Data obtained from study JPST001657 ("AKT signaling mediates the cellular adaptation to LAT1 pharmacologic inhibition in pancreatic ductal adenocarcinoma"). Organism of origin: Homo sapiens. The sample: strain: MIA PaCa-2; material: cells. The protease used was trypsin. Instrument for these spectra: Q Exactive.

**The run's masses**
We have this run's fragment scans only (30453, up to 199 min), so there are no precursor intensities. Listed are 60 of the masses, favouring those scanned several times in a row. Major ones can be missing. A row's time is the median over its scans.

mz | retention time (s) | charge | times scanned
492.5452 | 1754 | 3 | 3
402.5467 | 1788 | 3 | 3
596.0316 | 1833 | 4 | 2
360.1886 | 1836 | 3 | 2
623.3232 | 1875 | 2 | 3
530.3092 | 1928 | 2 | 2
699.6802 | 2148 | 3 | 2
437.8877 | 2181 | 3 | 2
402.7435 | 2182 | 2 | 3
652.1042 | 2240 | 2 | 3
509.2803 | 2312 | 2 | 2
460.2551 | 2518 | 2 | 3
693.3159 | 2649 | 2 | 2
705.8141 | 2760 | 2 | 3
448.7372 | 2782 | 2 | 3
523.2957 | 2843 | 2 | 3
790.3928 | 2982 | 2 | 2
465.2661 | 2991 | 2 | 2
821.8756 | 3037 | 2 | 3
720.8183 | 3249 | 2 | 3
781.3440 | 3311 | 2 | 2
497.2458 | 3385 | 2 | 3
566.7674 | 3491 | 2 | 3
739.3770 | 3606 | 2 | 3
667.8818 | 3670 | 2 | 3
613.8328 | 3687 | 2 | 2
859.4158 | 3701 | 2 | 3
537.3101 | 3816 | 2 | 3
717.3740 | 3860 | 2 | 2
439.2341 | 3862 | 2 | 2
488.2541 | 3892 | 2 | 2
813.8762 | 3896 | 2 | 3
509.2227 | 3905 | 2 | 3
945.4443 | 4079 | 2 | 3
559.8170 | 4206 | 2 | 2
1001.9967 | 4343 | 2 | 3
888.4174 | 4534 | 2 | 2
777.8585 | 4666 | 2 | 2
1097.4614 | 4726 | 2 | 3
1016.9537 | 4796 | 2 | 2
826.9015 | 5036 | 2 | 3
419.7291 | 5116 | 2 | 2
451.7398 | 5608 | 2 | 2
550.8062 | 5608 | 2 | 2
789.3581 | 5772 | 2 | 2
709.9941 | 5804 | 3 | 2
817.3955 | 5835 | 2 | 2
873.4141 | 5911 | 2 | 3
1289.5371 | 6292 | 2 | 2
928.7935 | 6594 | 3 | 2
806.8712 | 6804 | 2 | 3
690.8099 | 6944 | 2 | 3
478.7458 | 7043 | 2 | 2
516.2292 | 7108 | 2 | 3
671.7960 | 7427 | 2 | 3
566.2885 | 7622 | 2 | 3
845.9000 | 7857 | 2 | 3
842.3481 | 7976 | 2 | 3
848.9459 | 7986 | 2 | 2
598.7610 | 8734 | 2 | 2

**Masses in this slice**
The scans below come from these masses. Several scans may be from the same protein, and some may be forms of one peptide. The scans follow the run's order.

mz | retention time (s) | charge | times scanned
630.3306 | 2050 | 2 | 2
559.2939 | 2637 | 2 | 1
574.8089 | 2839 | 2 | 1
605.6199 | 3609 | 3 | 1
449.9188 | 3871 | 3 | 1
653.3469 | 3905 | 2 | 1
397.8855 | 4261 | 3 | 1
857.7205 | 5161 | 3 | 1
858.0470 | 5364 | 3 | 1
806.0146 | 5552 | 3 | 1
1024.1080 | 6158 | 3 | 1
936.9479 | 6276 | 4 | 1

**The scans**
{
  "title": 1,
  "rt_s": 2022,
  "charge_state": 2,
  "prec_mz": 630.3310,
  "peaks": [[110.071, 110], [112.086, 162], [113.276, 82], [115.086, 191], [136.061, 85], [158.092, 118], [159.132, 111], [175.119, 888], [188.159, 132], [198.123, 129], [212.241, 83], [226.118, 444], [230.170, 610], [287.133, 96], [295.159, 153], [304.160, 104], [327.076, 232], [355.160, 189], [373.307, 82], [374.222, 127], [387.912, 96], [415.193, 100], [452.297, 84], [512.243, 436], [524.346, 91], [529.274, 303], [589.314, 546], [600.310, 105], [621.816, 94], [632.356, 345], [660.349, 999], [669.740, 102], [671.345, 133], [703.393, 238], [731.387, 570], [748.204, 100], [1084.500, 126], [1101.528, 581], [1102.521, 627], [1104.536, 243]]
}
Fragment annotation:
m/z 175.12: y1 +R
m/z 304.16: y2 +E
m/z 529.27: y4 +PQ
m/z 600.31: y5 +A
m/z 671.35: y6 +A
m/z 374.22: b2 +(tmt)-GS
m/z 589.31: b4 +TN
m/z 660.35: b5 +A
m/z 731.39: b6 +A
m/z 158.09: y1-NH3
m/z 287.13: y2-NH3
m/z 415.19: y3-NH3
m/z 512.24: y4-NH3
m/z 632.36: a5
m/z 703.39: a6
m/z 621.82: prec-NH3++
m/z 198.12: int. PQ-CO
m/z 226.12: int. PQ
m/z 355.16: int. PQE
m/z 112.09: immonium R-NH3
m/z 230.17: whole tag
ID: (tmt)-GSTNAAPQER
Assignment confidence: 99%
Other possibilities: none

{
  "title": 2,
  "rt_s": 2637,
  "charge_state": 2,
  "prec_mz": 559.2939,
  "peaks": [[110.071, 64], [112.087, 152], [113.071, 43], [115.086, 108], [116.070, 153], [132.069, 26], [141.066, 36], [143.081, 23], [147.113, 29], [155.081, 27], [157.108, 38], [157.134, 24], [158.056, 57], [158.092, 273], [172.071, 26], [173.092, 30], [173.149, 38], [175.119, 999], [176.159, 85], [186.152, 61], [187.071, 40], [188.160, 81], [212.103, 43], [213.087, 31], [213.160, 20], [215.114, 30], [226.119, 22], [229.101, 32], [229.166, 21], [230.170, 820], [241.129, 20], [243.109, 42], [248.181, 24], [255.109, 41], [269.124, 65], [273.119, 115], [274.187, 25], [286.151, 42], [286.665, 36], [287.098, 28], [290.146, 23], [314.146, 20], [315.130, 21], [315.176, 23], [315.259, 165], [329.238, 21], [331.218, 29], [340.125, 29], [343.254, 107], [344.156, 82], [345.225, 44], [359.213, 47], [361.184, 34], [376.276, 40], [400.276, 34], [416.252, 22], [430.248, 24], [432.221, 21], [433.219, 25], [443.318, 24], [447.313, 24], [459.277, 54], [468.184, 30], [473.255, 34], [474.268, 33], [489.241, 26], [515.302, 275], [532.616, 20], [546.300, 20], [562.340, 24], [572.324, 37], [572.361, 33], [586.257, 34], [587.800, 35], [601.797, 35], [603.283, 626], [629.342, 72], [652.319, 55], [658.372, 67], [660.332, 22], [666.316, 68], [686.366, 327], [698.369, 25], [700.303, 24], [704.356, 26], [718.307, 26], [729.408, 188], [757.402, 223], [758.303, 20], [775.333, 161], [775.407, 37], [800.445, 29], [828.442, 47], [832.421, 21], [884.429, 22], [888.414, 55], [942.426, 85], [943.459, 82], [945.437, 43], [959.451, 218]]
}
Fragment annotation:
m/z 175.12: y1 +R
m/z 290.15: y2 +D
m/z 361.18: y3 +A
m/z 432.22: y4 +A
m/z 489.24: y5 +G
m/z 603.28: y7 +GG
m/z 718.31: y8 +D
m/z 775.33: y9 +G
m/z 343.25: b1 +(tmt)-I
m/z 400.28: b2 +G
m/z 515.30: b3 +D
m/z 572.32: b4 +G
m/z 629.34: b5 +G
m/z 686.37: b6 +G
m/z 757.40: b7 +A
m/z 828.44: b8 +A
m/z 943.46: b9 +D
m/z 157.11: y1-H2O
m/z 158.09: y1-NH3
m/z 273.12: y2-NH3
m/z 344.16: y3-NH3
m/z 586.26: y7-NH3
m/z 700.30: y8-H2O
m/z 758.30: y9-NH3
m/z 315.26: a1
m/z 658.37: a6
m/z 729.41: a7
m/z 800.45: a8
m/z 115.09: int. AA-CO
m/z 143.08: int. AA
m/z 172.07: int. GGG
m/z 187.07: int. AD
m/z 243.11: int. GGGA
m/z 287.10: int. GDGG
m/z 315.13: int. GAAD
m/z 112.09: immonium R-NH3
m/z 230.17: whole tag
ID: (tmt)-IGDGGGAADR
Assignment confidence: 99%
Other possibilities: none

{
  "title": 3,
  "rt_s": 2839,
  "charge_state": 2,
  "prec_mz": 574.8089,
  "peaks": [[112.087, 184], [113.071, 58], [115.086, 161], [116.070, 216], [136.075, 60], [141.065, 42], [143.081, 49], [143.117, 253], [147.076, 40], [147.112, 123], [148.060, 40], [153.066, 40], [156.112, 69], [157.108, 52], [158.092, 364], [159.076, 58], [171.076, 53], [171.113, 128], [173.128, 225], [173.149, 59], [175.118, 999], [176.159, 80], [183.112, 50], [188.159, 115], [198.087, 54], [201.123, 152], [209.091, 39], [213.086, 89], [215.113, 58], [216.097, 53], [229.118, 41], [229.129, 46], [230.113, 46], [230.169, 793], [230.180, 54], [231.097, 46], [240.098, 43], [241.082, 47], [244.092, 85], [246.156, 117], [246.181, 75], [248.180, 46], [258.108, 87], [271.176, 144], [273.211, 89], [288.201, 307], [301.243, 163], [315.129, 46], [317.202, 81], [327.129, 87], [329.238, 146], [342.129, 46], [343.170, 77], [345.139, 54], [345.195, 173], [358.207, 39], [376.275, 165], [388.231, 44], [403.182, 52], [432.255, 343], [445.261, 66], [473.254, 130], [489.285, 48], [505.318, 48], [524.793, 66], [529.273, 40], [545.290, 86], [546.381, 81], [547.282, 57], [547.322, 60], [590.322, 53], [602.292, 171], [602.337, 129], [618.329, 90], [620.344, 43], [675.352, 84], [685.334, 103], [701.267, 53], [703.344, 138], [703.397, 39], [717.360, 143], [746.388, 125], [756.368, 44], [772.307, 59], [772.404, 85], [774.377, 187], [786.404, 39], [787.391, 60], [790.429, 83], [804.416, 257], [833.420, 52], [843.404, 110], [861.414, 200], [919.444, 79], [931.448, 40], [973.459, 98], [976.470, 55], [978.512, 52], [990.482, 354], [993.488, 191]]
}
Fragment annotation:
m/z 175.12: y1 +R
m/z 288.20: y2 +L
m/z 547.32: y5 +TAS
m/z 804.42: y7 +QE
m/z 345.20: b1 +(tmt)-D
m/z 473.25: b2 +Q
m/z 602.29: b3 +E
m/z 703.34: b4 +T
m/z 774.38: b5 +A
m/z 861.41: b6 +S
m/z 157.11: y1-H2O
m/z 158.09: y1-NH3
m/z 271.18: y2-NH3
m/z 358.21: y3-NH3
m/z 786.40: y7-H2O
m/z 787.39: y7-NH3
m/z 685.33: b4-H2O
m/z 756.37: b5-H2O
m/z 843.40: b6-H2O
m/z 317.20: a1
m/z 445.26: a2
m/z 675.35: a4
m/z 746.39: a5
m/z 833.42: a6
m/z 112.09: immonium R-NH3
m/z 230.17: whole tag
ID: (tmt)-DQETASLR
Assignment confidence: 99%
Other possibilities: none

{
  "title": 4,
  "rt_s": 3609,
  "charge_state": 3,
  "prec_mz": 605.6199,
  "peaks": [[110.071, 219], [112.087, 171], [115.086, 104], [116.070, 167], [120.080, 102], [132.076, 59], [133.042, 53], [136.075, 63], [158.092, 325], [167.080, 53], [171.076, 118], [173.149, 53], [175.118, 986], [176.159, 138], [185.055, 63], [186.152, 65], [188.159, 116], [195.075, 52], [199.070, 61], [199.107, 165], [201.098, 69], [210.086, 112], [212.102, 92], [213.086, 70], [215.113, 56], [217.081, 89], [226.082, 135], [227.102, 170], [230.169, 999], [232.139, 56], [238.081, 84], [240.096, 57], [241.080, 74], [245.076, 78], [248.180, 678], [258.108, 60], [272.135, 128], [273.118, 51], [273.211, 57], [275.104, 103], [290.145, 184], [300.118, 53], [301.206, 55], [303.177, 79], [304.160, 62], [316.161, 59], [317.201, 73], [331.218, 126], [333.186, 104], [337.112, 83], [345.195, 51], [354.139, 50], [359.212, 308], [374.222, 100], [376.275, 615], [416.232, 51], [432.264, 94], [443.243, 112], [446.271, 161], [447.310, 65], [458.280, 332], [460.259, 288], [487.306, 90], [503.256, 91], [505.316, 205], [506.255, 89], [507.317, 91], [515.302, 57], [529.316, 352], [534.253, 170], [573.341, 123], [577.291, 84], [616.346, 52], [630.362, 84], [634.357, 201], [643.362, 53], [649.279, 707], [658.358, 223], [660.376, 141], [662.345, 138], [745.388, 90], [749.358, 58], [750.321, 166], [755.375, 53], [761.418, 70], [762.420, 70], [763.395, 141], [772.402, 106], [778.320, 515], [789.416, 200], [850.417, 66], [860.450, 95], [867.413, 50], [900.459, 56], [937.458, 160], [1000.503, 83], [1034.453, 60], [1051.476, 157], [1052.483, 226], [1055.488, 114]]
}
Fragment annotation:
m/z 175.12: y1 +R
m/z 333.19: y3 +GT
m/z 446.27: y4 +I
m/z 662.35: y6 +SE
m/z 763.40: y7 +T
m/z 850.42: y8 +S
m/z 937.46: y9 +S
m/z 317.20: b1 +(tmt)-S
m/z 374.22: b2 +G
m/z 534.25: b3 +C(cam)
m/z 649.28: b4 +D
m/z 778.32: b5 +E
m/z 158.09: y1-NH3
m/z 316.16: y3-NH3
m/z 745.39: y7-H2O
m/z 506.26: a3
m/z 750.32: a5
m/z 112.09: immonium R-NH3
m/z 133.04: immonium C(cam)
m/z 230.17: whole tag
ID: (tmt)-SGC(cam)DEVSSTSEIGTR with an M+1 precursor
Assignment confidence: 99%
Other possibilities: none

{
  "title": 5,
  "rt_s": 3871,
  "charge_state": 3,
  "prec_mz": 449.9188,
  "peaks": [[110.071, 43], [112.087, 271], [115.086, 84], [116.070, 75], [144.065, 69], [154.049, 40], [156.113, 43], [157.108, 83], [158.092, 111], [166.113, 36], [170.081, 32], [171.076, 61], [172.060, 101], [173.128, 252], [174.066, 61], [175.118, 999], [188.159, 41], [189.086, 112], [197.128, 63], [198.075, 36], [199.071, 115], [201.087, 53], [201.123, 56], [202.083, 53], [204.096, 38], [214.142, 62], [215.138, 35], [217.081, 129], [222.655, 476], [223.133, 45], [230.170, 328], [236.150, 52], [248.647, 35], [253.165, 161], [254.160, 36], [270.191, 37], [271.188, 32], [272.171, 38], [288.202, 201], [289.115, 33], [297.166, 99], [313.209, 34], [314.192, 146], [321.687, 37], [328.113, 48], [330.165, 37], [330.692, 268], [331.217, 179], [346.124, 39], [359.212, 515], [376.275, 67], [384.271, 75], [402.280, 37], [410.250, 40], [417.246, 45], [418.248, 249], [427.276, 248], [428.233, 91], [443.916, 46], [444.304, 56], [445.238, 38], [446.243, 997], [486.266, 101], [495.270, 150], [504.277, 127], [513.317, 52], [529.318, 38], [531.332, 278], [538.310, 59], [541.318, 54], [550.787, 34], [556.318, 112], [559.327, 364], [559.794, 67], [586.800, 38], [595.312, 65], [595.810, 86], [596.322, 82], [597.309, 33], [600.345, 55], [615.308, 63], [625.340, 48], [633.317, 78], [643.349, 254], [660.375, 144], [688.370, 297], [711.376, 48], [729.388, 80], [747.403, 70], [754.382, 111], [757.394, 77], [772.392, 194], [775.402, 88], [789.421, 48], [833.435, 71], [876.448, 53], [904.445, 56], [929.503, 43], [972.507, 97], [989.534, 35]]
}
Fragment annotation:
m/z 175.12: y1 +R
m/z 331.22: y2 +R
m/z 166.11: y2++
m/z 444.30: y3 +I
m/z 222.66: y3++
m/z 660.38: y5 +SE
m/z 330.69: y5++
m/z 789.42: y6 +E
m/z 989.53: y8 +SI
m/z 495.27: y8++
m/z 359.21: b1 +(tmt)-E
m/z 446.24: b2 +S
m/z 559.33: b3 +I
m/z 688.37: b4 +E
m/z 775.40: b5 +S
m/z 904.45: b6 +E
m/z 157.11: y1-H2O
m/z 158.09: y1-NH3
m/z 313.21: y2-H2O
m/z 314.19: y2-NH3
m/z 427.28: y3-NH3
m/z 214.14: y3-NH3++
m/z 556.32: y4-NH3
m/z 643.35: y5-NH3
m/z 321.69: y5-H2O++
m/z 772.39: y6-NH3
m/z 972.51: y8-NH3
m/z 486.27: y8-H2O++
m/z 428.23: b2-H2O
m/z 541.32: b3-H2O
m/z 757.39: b5-H2O
m/z 418.25: a2
m/z 531.33: a3
m/z 747.40: a5
m/z 876.45: a6
m/z 443.92: prec-H2O+++
m/z 173.13: int. SI-CO
m/z 189.09: int. ES-CO
m/z 199.07: int. ES-H2O
m/z 201.12: int. SI
m/z 217.08: int. ES
m/z 270.19: int. IR
m/z 328.11: int. ESE-H2O
m/z 330.17: int. SIE
m/z 346.12: int. ESE
m/z 112.09: immonium R-NH3
m/z 230.17: whole tag
ID: (tmt)-ESIESEIRR
Assignment confidence: 99%
Other possibilities: none

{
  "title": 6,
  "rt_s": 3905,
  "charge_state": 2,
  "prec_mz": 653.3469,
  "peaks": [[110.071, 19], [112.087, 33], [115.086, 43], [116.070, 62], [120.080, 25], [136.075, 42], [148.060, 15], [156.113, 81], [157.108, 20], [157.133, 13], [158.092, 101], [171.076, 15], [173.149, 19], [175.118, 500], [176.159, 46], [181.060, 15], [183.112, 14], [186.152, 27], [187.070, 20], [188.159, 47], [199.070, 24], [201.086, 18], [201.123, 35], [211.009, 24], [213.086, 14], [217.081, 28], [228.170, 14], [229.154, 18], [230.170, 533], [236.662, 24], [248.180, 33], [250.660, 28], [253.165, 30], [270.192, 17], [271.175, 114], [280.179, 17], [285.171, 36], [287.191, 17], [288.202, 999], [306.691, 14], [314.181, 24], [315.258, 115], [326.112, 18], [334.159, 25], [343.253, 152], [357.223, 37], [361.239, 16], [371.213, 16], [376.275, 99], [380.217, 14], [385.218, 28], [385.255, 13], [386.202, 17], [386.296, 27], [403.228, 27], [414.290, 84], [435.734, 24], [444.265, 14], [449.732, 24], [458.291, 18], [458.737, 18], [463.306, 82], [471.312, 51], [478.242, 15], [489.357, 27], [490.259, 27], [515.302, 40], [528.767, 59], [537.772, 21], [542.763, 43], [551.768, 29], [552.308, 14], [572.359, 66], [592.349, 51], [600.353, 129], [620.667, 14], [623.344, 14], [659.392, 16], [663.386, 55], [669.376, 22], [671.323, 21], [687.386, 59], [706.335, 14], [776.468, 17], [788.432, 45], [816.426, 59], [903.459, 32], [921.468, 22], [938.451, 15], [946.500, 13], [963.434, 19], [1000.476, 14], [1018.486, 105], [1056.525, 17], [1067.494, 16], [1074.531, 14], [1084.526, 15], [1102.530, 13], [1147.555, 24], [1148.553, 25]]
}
Fragment annotation:
m/z 175.12: y1 +R
m/z 288.20: y2 +L
m/z 403.23: y3 +N(deam)
m/z 490.26: y4 +S
m/z 706.34: y6 +SE
m/z 963.43: y9 +AGE
m/z 343.25: b1 +(tmt)-L
m/z 414.29: b2 +A
m/z 471.31: b3 +G
m/z 600.35: b4 +E
m/z 687.39: b5 +S
m/z 816.43: b6 +E
m/z 903.46: b7 +S
m/z 1018.49: b8 +N(deam)
m/z 157.11: y1-H2O
m/z 158.09: y1-NH3
m/z 270.19: y2-H2O
m/z 271.18: y2-NH3
m/z 385.22: y3-H2O
m/z 386.20: y3-NH3
m/z 669.38: b5-H2O
m/z 1000.48: b8-H2O
m/z 315.26: a1
m/z 386.30: a2
m/z 572.36: a4
m/z 659.39: a5
m/z 788.43: a6
m/z 187.07: int. GE
m/z 199.07: int. ES-H2O
m/z 217.08: int. ES
m/z 112.09: immonium R-NH3
m/z 230.17: whole tag
ID: (tmt)-LAGESESN(deam)LR
Assignment confidence: 99%
Other possibilities: none

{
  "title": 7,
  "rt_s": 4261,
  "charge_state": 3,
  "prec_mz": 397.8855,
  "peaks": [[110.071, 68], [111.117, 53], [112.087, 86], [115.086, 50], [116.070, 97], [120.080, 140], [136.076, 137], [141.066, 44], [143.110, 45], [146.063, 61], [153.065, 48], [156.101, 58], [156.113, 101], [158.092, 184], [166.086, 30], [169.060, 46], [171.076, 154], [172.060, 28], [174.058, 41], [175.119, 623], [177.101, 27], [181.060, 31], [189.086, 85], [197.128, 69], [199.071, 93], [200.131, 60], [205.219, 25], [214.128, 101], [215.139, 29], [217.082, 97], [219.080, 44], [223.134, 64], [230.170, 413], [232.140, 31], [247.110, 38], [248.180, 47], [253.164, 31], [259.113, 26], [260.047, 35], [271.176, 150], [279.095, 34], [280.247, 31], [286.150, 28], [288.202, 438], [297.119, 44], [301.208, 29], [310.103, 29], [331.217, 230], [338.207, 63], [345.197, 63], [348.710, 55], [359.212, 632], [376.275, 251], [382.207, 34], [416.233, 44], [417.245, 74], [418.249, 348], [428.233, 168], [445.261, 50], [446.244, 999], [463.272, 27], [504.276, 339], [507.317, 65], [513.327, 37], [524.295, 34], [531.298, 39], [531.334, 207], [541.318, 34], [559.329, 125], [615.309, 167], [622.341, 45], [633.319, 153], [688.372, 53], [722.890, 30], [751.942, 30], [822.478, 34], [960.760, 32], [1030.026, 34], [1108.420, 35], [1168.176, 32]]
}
Compared with scan 5, this peptide measures about 156.10 Da lighter. Recurring here: scan 5's b1, b2, b3, b4 and y1. Shifted by that mass: that scan's y3 to 288.20 (y2 here), y5 to 504.28 (y4 here), y6 to 633.32 (y5 here).
Fragment annotation:
m/z 175.12: y1 +R
m/z 288.20: y2 +I
m/z 417.25: y3 +E
m/z 504.28: y4 +S
m/z 633.32: y5 +E
m/z 359.21: b1 +(tmt)-E
m/z 446.24: b2 +S
m/z 559.33: b3 +I
m/z 688.37: b4 +E
m/z 158.09: y1-NH3
m/z 271.18: y2-NH3
m/z 615.31: y5-H2O
m/z 428.23: b2-H2O
m/z 541.32: b3-H2O
m/z 331.22: a1
m/z 418.25: a2
m/z 531.33: a3
m/z 189.09: int. ES-CO
m/z 199.07: int. ES-H2O
m/z 217.08: int. ES
m/z 112.09: immonium R-NH3
m/z 230.17: whole tag
ID: (tmt)-ESIESEIR
Assignment confidence: 99%
Other possibilities: none

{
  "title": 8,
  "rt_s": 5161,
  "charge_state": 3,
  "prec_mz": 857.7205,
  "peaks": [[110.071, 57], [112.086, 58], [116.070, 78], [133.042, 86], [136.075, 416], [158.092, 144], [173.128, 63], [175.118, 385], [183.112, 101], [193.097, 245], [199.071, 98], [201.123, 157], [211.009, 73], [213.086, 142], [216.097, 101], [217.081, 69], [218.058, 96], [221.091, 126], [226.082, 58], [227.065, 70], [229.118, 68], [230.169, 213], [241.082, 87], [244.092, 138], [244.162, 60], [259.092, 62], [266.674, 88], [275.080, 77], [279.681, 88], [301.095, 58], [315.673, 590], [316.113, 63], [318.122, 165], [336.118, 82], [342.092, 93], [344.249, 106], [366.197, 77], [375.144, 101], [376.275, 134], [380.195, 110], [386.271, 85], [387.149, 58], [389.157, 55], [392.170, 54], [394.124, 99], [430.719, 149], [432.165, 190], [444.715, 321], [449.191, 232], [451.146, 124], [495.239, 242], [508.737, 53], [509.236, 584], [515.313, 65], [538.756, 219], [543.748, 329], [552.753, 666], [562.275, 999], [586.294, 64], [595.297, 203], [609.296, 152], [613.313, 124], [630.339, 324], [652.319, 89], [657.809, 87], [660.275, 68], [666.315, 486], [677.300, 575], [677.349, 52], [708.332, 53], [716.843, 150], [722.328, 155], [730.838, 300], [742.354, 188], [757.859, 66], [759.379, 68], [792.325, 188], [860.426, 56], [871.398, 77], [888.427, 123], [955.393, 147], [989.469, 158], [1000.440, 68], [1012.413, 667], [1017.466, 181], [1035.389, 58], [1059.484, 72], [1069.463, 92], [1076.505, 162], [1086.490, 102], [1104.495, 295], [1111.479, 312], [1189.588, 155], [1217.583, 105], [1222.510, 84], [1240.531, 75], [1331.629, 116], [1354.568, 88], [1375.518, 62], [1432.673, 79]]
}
Fragment annotation:
m/z 175.12: y1 +R
m/z 392.17: y3 +GC(cam)
m/z 449.19: y4 +G
m/z 562.28: y5 +I
m/z 677.30: y6 +D
m/z 792.33: y7 +D
m/z 955.39: y8 +Y
m/z 1012.41: y9 +G
m/z 1111.48: y10 +V
m/z 1240.53: y11 +E
m/z 1354.57: y12 +N
m/z 386.27: b1 +(tmt)-R
m/z 515.31: b2 +E
m/z 630.34: b3 +D
m/z 315.67: b3++
m/z 759.38: b4 +E
m/z 380.20: b4++
m/z 888.43: b5 +E
m/z 444.72: b5++
m/z 1017.47: b6 +E
m/z 509.24: b6++
m/z 1104.50: b7 +S
m/z 552.75: b7++
m/z 1217.58: b8 +L
m/z 609.30: b8++
m/z 1331.63: b9 +N
m/z 666.32: b9++
m/z 730.84: b10++ +E
m/z 158.09: y1-NH3
m/z 318.12: y2-NH3
m/z 375.14: y3-NH3
m/z 432.17: y4-NH3
m/z 660.28: y6-NH3
m/z 1222.51: y11-H2O
m/z 613.31: b3-NH3
m/z 742.35: b4-NH3
m/z 871.40: b5-NH3
m/z 1000.44: b6-NH3
m/z 1086.49: b7-H2O
m/z 543.75: b7-H2O++
m/z 657.81: b9-NH3++
m/z 722.33: b10-NH3++
m/z 860.43: a5
m/z 989.47: a6
m/z 1076.51: a7
m/z 1189.59: a8
m/z 173.13: int. SL-CO
m/z 183.11: int. SL-H2O
m/z 193.10: int. GY-CO
m/z 199.07: int. ES-H2O
m/z 201.12: int. SL
m/z 216.10: int. NE-CO
m/z 217.08: int. ES
m/z 218.06: int. GC(cam)
m/z 221.09: int. GY
m/z 226.08: int. NE-H2O
m/z 229.12: int. EV
m/z 241.08: int. EE-H2O
m/z 244.09: int. NE
m/z 259.09: int. EE
m/z 275.08: int. GGC(cam)
m/z 336.12: int. GYD
m/z 394.12: int. YDD
m/z 451.15: int. GYDD
m/z 112.09: immonium R-NH3
m/z 133.04: immonium C(cam)
m/z 136.08: immonium Y
m/z 230.17: whole tag
ID: (tmt)-REDEEESLNEVGYDDIGGC(cam)R
Assignment confidence: 99%
Other possibilities: none

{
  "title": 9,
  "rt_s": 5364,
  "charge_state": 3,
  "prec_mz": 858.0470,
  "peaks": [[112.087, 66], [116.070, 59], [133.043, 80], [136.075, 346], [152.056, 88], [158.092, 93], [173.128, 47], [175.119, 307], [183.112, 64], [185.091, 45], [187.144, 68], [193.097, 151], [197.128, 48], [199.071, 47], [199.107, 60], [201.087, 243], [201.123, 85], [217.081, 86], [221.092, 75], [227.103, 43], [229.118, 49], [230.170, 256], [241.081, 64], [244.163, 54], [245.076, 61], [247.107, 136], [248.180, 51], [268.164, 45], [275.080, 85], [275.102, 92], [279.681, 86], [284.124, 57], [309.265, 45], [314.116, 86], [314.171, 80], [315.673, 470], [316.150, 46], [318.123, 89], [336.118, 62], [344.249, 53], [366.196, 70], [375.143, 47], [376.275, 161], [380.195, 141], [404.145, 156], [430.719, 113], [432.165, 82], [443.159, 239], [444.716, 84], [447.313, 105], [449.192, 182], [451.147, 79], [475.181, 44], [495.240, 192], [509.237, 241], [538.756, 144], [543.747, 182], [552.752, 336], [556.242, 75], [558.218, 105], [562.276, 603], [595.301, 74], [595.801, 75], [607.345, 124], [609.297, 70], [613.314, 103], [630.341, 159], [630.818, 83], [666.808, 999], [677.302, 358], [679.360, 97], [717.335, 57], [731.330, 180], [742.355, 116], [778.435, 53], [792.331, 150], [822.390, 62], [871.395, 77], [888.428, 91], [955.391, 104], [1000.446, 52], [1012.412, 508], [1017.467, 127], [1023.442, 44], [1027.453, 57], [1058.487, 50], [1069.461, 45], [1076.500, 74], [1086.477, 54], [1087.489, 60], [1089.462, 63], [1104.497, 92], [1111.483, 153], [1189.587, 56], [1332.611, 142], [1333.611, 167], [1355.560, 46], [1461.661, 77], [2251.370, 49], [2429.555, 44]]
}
Relative to scan 8, the neutral mass is about 0.98 Da heavier. Recurring here: that scan's y1, y4, y5, y6, y7, y8, y9 and y10. Moved by the same mass, divided by the ion's charge: scan 8's b9 to 1332.61, b9++ to 666.81, b10++ to 731.33, y12 to 1355.56.
Fragment annotation:
m/z 175.12: y1 +R
m/z 449.19: y4 +GGC(cam)
m/z 562.28: y5 +I
m/z 677.30: y6 +D
m/z 792.33: y7 +D
m/z 955.39: y8 +Y
m/z 1012.41: y9 +G
m/z 1111.48: y10 +V
m/z 556.24: y10++
m/z 1355.56: y12 +N(deam)E
m/z 630.34: b3 +(tmt)-RED
m/z 315.67: b3++
m/z 380.20: b4++ +E
m/z 888.43: b5 +E
m/z 444.72: b5++
m/z 1017.47: b6 +E
m/z 509.24: b6++
m/z 1104.50: b7 +S
m/z 552.75: b7++
m/z 609.30: b8++ +L
m/z 1332.61: b9 +N(deam)
m/z 666.81: b9++
m/z 1461.66: b10 +E
m/z 731.33: b10++
m/z 158.09: y1-NH3
m/z 318.12: y2-NH3
m/z 375.14: y3-NH3
m/z 432.17: y4-NH3
m/z 613.31: b3-NH3
m/z 742.36: b4-NH3
m/z 871.40: b5-NH3
m/z 1000.45: b6-NH3
m/z 543.75: b7-H2O++
m/z 1076.50: a7
m/z 173.13: int. SL-CO
m/z 183.11: int. SL-H2O
m/z 193.10: int. GY-CO
m/z 199.07: int. ES-H2O
m/z 201.12: int. SL
m/z 217.08: int. ES
m/z 221.09: int. GY
m/z 229.12: int. LN(deam)
m/z 245.08: int. ED
m/z 275.08: int. GGC(cam)
m/z 316.15: int. SLN(deam)
m/z 336.12: int. GYD
m/z 451.15: int. GYDD
m/z 112.09: immonium R-NH3
m/z 133.04: immonium C(cam)
m/z 136.08: immonium Y
m/z 230.17: whole tag
m/z 1333.61: b9 isotope
ID: (tmt)-REDEEESLN(deam)EVGYDDIGGC(cam)R
Assignment confidence: 99%
Other possibilities: none

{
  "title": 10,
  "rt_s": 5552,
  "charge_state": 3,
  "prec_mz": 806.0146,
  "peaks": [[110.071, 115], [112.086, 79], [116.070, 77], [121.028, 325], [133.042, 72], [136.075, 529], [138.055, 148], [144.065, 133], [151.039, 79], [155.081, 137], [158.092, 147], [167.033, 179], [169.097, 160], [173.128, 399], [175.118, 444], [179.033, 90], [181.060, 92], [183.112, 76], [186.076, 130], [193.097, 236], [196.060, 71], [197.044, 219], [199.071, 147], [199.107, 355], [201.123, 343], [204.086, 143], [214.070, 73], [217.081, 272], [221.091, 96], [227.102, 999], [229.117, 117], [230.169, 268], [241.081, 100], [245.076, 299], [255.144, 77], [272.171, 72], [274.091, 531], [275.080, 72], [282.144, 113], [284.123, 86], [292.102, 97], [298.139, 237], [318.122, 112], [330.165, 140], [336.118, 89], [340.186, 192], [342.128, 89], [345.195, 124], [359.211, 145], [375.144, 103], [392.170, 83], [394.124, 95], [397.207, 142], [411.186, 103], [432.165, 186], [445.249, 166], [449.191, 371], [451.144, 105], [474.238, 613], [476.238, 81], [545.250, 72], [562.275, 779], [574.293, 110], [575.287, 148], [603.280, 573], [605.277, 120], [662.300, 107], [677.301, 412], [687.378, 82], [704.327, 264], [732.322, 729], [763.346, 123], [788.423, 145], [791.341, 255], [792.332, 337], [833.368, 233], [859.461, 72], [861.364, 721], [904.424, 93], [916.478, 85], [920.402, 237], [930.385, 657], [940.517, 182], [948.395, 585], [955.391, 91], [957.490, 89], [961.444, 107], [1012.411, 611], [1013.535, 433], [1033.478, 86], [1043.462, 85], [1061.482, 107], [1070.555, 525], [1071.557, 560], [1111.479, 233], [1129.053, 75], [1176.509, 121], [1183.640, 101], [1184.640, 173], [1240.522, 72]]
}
Compared with scan 9, the neutral mass is about 156.10 Da lighter. Recurring here: that scan's y1, y4, y5, y6, y7, y8, y9 and y10. Moved by the same mass: that scan's b3 to 474.24 (b2 here), b5 to 732.32 (b4 here), b6 to 861.36 (b5 here), b7 to 948.40 (b6 here), b9 to 1176.51 (b8 here).
Fragment annotation:
m/z 175.12: y1 +R
m/z 392.17: y3 +GC(cam)
m/z 449.19: y4 +G
m/z 562.28: y5 +I
m/z 677.30: y6 +D
m/z 792.33: y7 +D
m/z 955.39: y8 +Y
m/z 1012.41: y9 +G
m/z 1111.48: y10 +V
m/z 1240.52: y11 +E
m/z 359.21: b1 +(tmt)-E
m/z 474.24: b2 +D
m/z 603.28: b3 +E
m/z 732.32: b4 +E
m/z 861.36: b5 +E
m/z 948.40: b6 +S
m/z 1061.48: b7 +L
m/z 1176.51: b8 +N(deam)
m/z 158.09: y1-NH3
m/z 318.12: y2-NH3
m/z 375.14: y3-NH3
m/z 432.17: y4-NH3
m/z 545.25: y5-NH3
m/z 930.39: b6-H2O
m/z 1043.46: b7-H2O
m/z 575.29: a3
m/z 704.33: a4
m/z 833.37: a5
m/z 920.40: a6
m/z 1033.48: a7
m/z 173.13: int. SL-CO
m/z 183.11: int. SL-H2O
m/z 193.10: int. GY-CO
m/z 199.07: int. ES-H2O
m/z 201.12: int. SL
m/z 217.08: int. ES
m/z 221.09: int. GY
m/z 229.12: int. LN(deam)
m/z 245.08: int. DE
m/z 275.08: int. GGC(cam)
m/z 330.17: int. ESL
m/z 336.12: int. GYD
m/z 394.12: int. YDD
m/z 451.14: int. GYDD
m/z 112.09: immonium R-NH3
m/z 133.04: immonium C(cam)
m/z 136.08: immonium Y
m/z 230.17: whole tag
ID: (tmt)-EDEEESLN(deam)EVGYDDIGGC(cam)R
Assignment confidence: 98%
Other possibilities: none

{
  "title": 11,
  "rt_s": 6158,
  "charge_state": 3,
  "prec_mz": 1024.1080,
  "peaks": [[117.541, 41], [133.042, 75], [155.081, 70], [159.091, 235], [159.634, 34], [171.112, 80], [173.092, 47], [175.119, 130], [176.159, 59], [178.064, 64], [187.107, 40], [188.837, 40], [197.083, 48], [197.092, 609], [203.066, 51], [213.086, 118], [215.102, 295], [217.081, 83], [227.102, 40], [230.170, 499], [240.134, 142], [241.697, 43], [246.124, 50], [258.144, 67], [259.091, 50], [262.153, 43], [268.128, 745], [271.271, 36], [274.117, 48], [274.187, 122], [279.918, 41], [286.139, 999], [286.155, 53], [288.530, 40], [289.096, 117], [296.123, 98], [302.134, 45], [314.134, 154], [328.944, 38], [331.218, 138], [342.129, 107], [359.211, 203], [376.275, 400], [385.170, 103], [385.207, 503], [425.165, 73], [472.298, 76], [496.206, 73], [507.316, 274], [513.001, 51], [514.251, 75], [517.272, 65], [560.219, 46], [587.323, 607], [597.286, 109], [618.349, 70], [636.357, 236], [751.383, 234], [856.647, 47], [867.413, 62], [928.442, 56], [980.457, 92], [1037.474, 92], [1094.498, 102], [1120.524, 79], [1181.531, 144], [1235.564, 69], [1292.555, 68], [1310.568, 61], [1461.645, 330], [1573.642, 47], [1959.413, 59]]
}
Fragment annotation:
m/z 376.28: y1 +K(tmt)
m/z 507.32: y2 +M
m/z 636.36: y3 +E
m/z 751.38: y4 +D
m/z 980.46: y7 +GGD
m/z 1037.47: y8 +G
m/z 1094.50: y9 +G
m/z 1181.53: y10 +S
m/z 1310.57: y11 +E
m/z 215.10: b2 +(ac)-AT
m/z 286.14: b3 +A
m/z 385.21: b4 +V
m/z 514.25: b5 +E
m/z 618.35: y3-H2O
m/z 1292.56: y11-H2O
m/z 197.09: b2-H2O
m/z 268.13: b3-H2O
m/z 597.29: b6-H2O
m/z 187.11: a2
m/z 258.14: a3
m/z 155.08: int. TA-H2O
m/z 171.11: int. AV
m/z 173.09: int. TA
m/z 217.08: int. TD
m/z 246.12: int. SW-CO
m/z 274.12: int. SW
m/z 289.10: int. C(cam)Q
m/z 296.12: int. PTD-H2O
m/z 302.13: int. TEA
m/z 314.13: int. PTD
m/z 385.17: int. PTDA
m/z 133.04: immonium C(cam)
m/z 159.09: immonium W
m/z 230.17: whole tag
ID: (ac)-ATAVETEAC(cam)QPTDASWESGGGGDDEMK(tmt)
Assignment confidence: 99%
Other possibilities: none

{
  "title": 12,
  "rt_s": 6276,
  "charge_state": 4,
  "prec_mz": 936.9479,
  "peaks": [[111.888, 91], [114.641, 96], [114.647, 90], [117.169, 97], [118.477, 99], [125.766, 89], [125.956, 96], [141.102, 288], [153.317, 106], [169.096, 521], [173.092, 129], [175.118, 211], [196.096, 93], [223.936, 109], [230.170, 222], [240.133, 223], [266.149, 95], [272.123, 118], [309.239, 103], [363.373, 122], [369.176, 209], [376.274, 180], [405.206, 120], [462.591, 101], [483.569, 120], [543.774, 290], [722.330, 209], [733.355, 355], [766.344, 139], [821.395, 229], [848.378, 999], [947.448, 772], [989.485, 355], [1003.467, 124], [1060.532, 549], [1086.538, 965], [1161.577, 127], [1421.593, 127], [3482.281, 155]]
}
Fragment annotation:
m/z 175.12: y1 +R
m/z 405.21: y3 +TE
m/z 722.33: y6 +SET
m/z 821.40: y7 +V
m/z 989.49: y9 +PA
m/z 1086.54: y10 +P
m/z 543.77: y10++
m/z 733.36: b5
m/z 848.38: b6 +D
m/z 947.45: b7 +V
m/z 1060.53: b8 +L
m/z 1161.58: b9 +T
m/z 141.10: int. PA-CO
m/z 169.10: int. PA
m/z 240.13: int. PAA
m/z 266.15: int. PPA
m/z 272.12: int. AAE
m/z 369.18: int. PAAE
m/z 230.17: whole tag
ID: (tmt)-GTTEDDVLTGQVEEQC(cam)VPAAEAEPPAVSETTER
Assignment confidence: 90%
Other possibilities: none

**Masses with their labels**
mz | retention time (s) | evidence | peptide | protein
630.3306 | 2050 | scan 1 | (tmt)-GSTNAAPQER | TASOR
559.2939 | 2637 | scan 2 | (tmt)-IGDGGGAADR | VCP
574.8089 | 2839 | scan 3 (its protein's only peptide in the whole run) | (tmt)-DQETASLR | RBM41 (rests on one peptide)
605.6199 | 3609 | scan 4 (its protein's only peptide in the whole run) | (tmt)-SGC(cam)DEVSSTSEIGTR with an M+1 precursor | ZNF106 (rests on one peptide)
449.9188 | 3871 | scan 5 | (tmt)-ESIESEIRR | VCP
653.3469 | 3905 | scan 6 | (tmt)-LAGESESN(deam)LR | VCP
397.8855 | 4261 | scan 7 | (tmt)-ESIESEIR | VCP
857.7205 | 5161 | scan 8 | (tmt)-REDEEESLNEVGYDDIGGC(cam)R | VCP
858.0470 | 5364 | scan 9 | (tmt)-REDEEESLN(deam)EVGYDDIGGC(cam)R | VCP
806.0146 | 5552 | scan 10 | (tmt)-EDEEESLN(deam)EVGYDDIGGC(cam)R | VCP
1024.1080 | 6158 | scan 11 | (ac)-ATAVETEAC(cam)QPTDASWESGGGGDDEMK(tmt) | TASOR
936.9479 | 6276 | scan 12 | (tmt)-GTTEDDVLTGQVEEQC(cam)VPAAEAEPPAVSETTER | TASOR

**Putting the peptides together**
- Scans 1, 11 and 12: 3 peptides of Protein TASOR (TASOR, Q9UK61). These scans cover residues 2-28, 508-517 and 987-1019 of its 1670 residues.
- Scans 2, 5, 6, 7, 8, 9 and 10: 6 peptides of Transitional endoplasmic reticulum ATPase (VCP, P55072). These scans cover residues 191-210, 278-287, 590-599 and 701-709 of its 806 residues.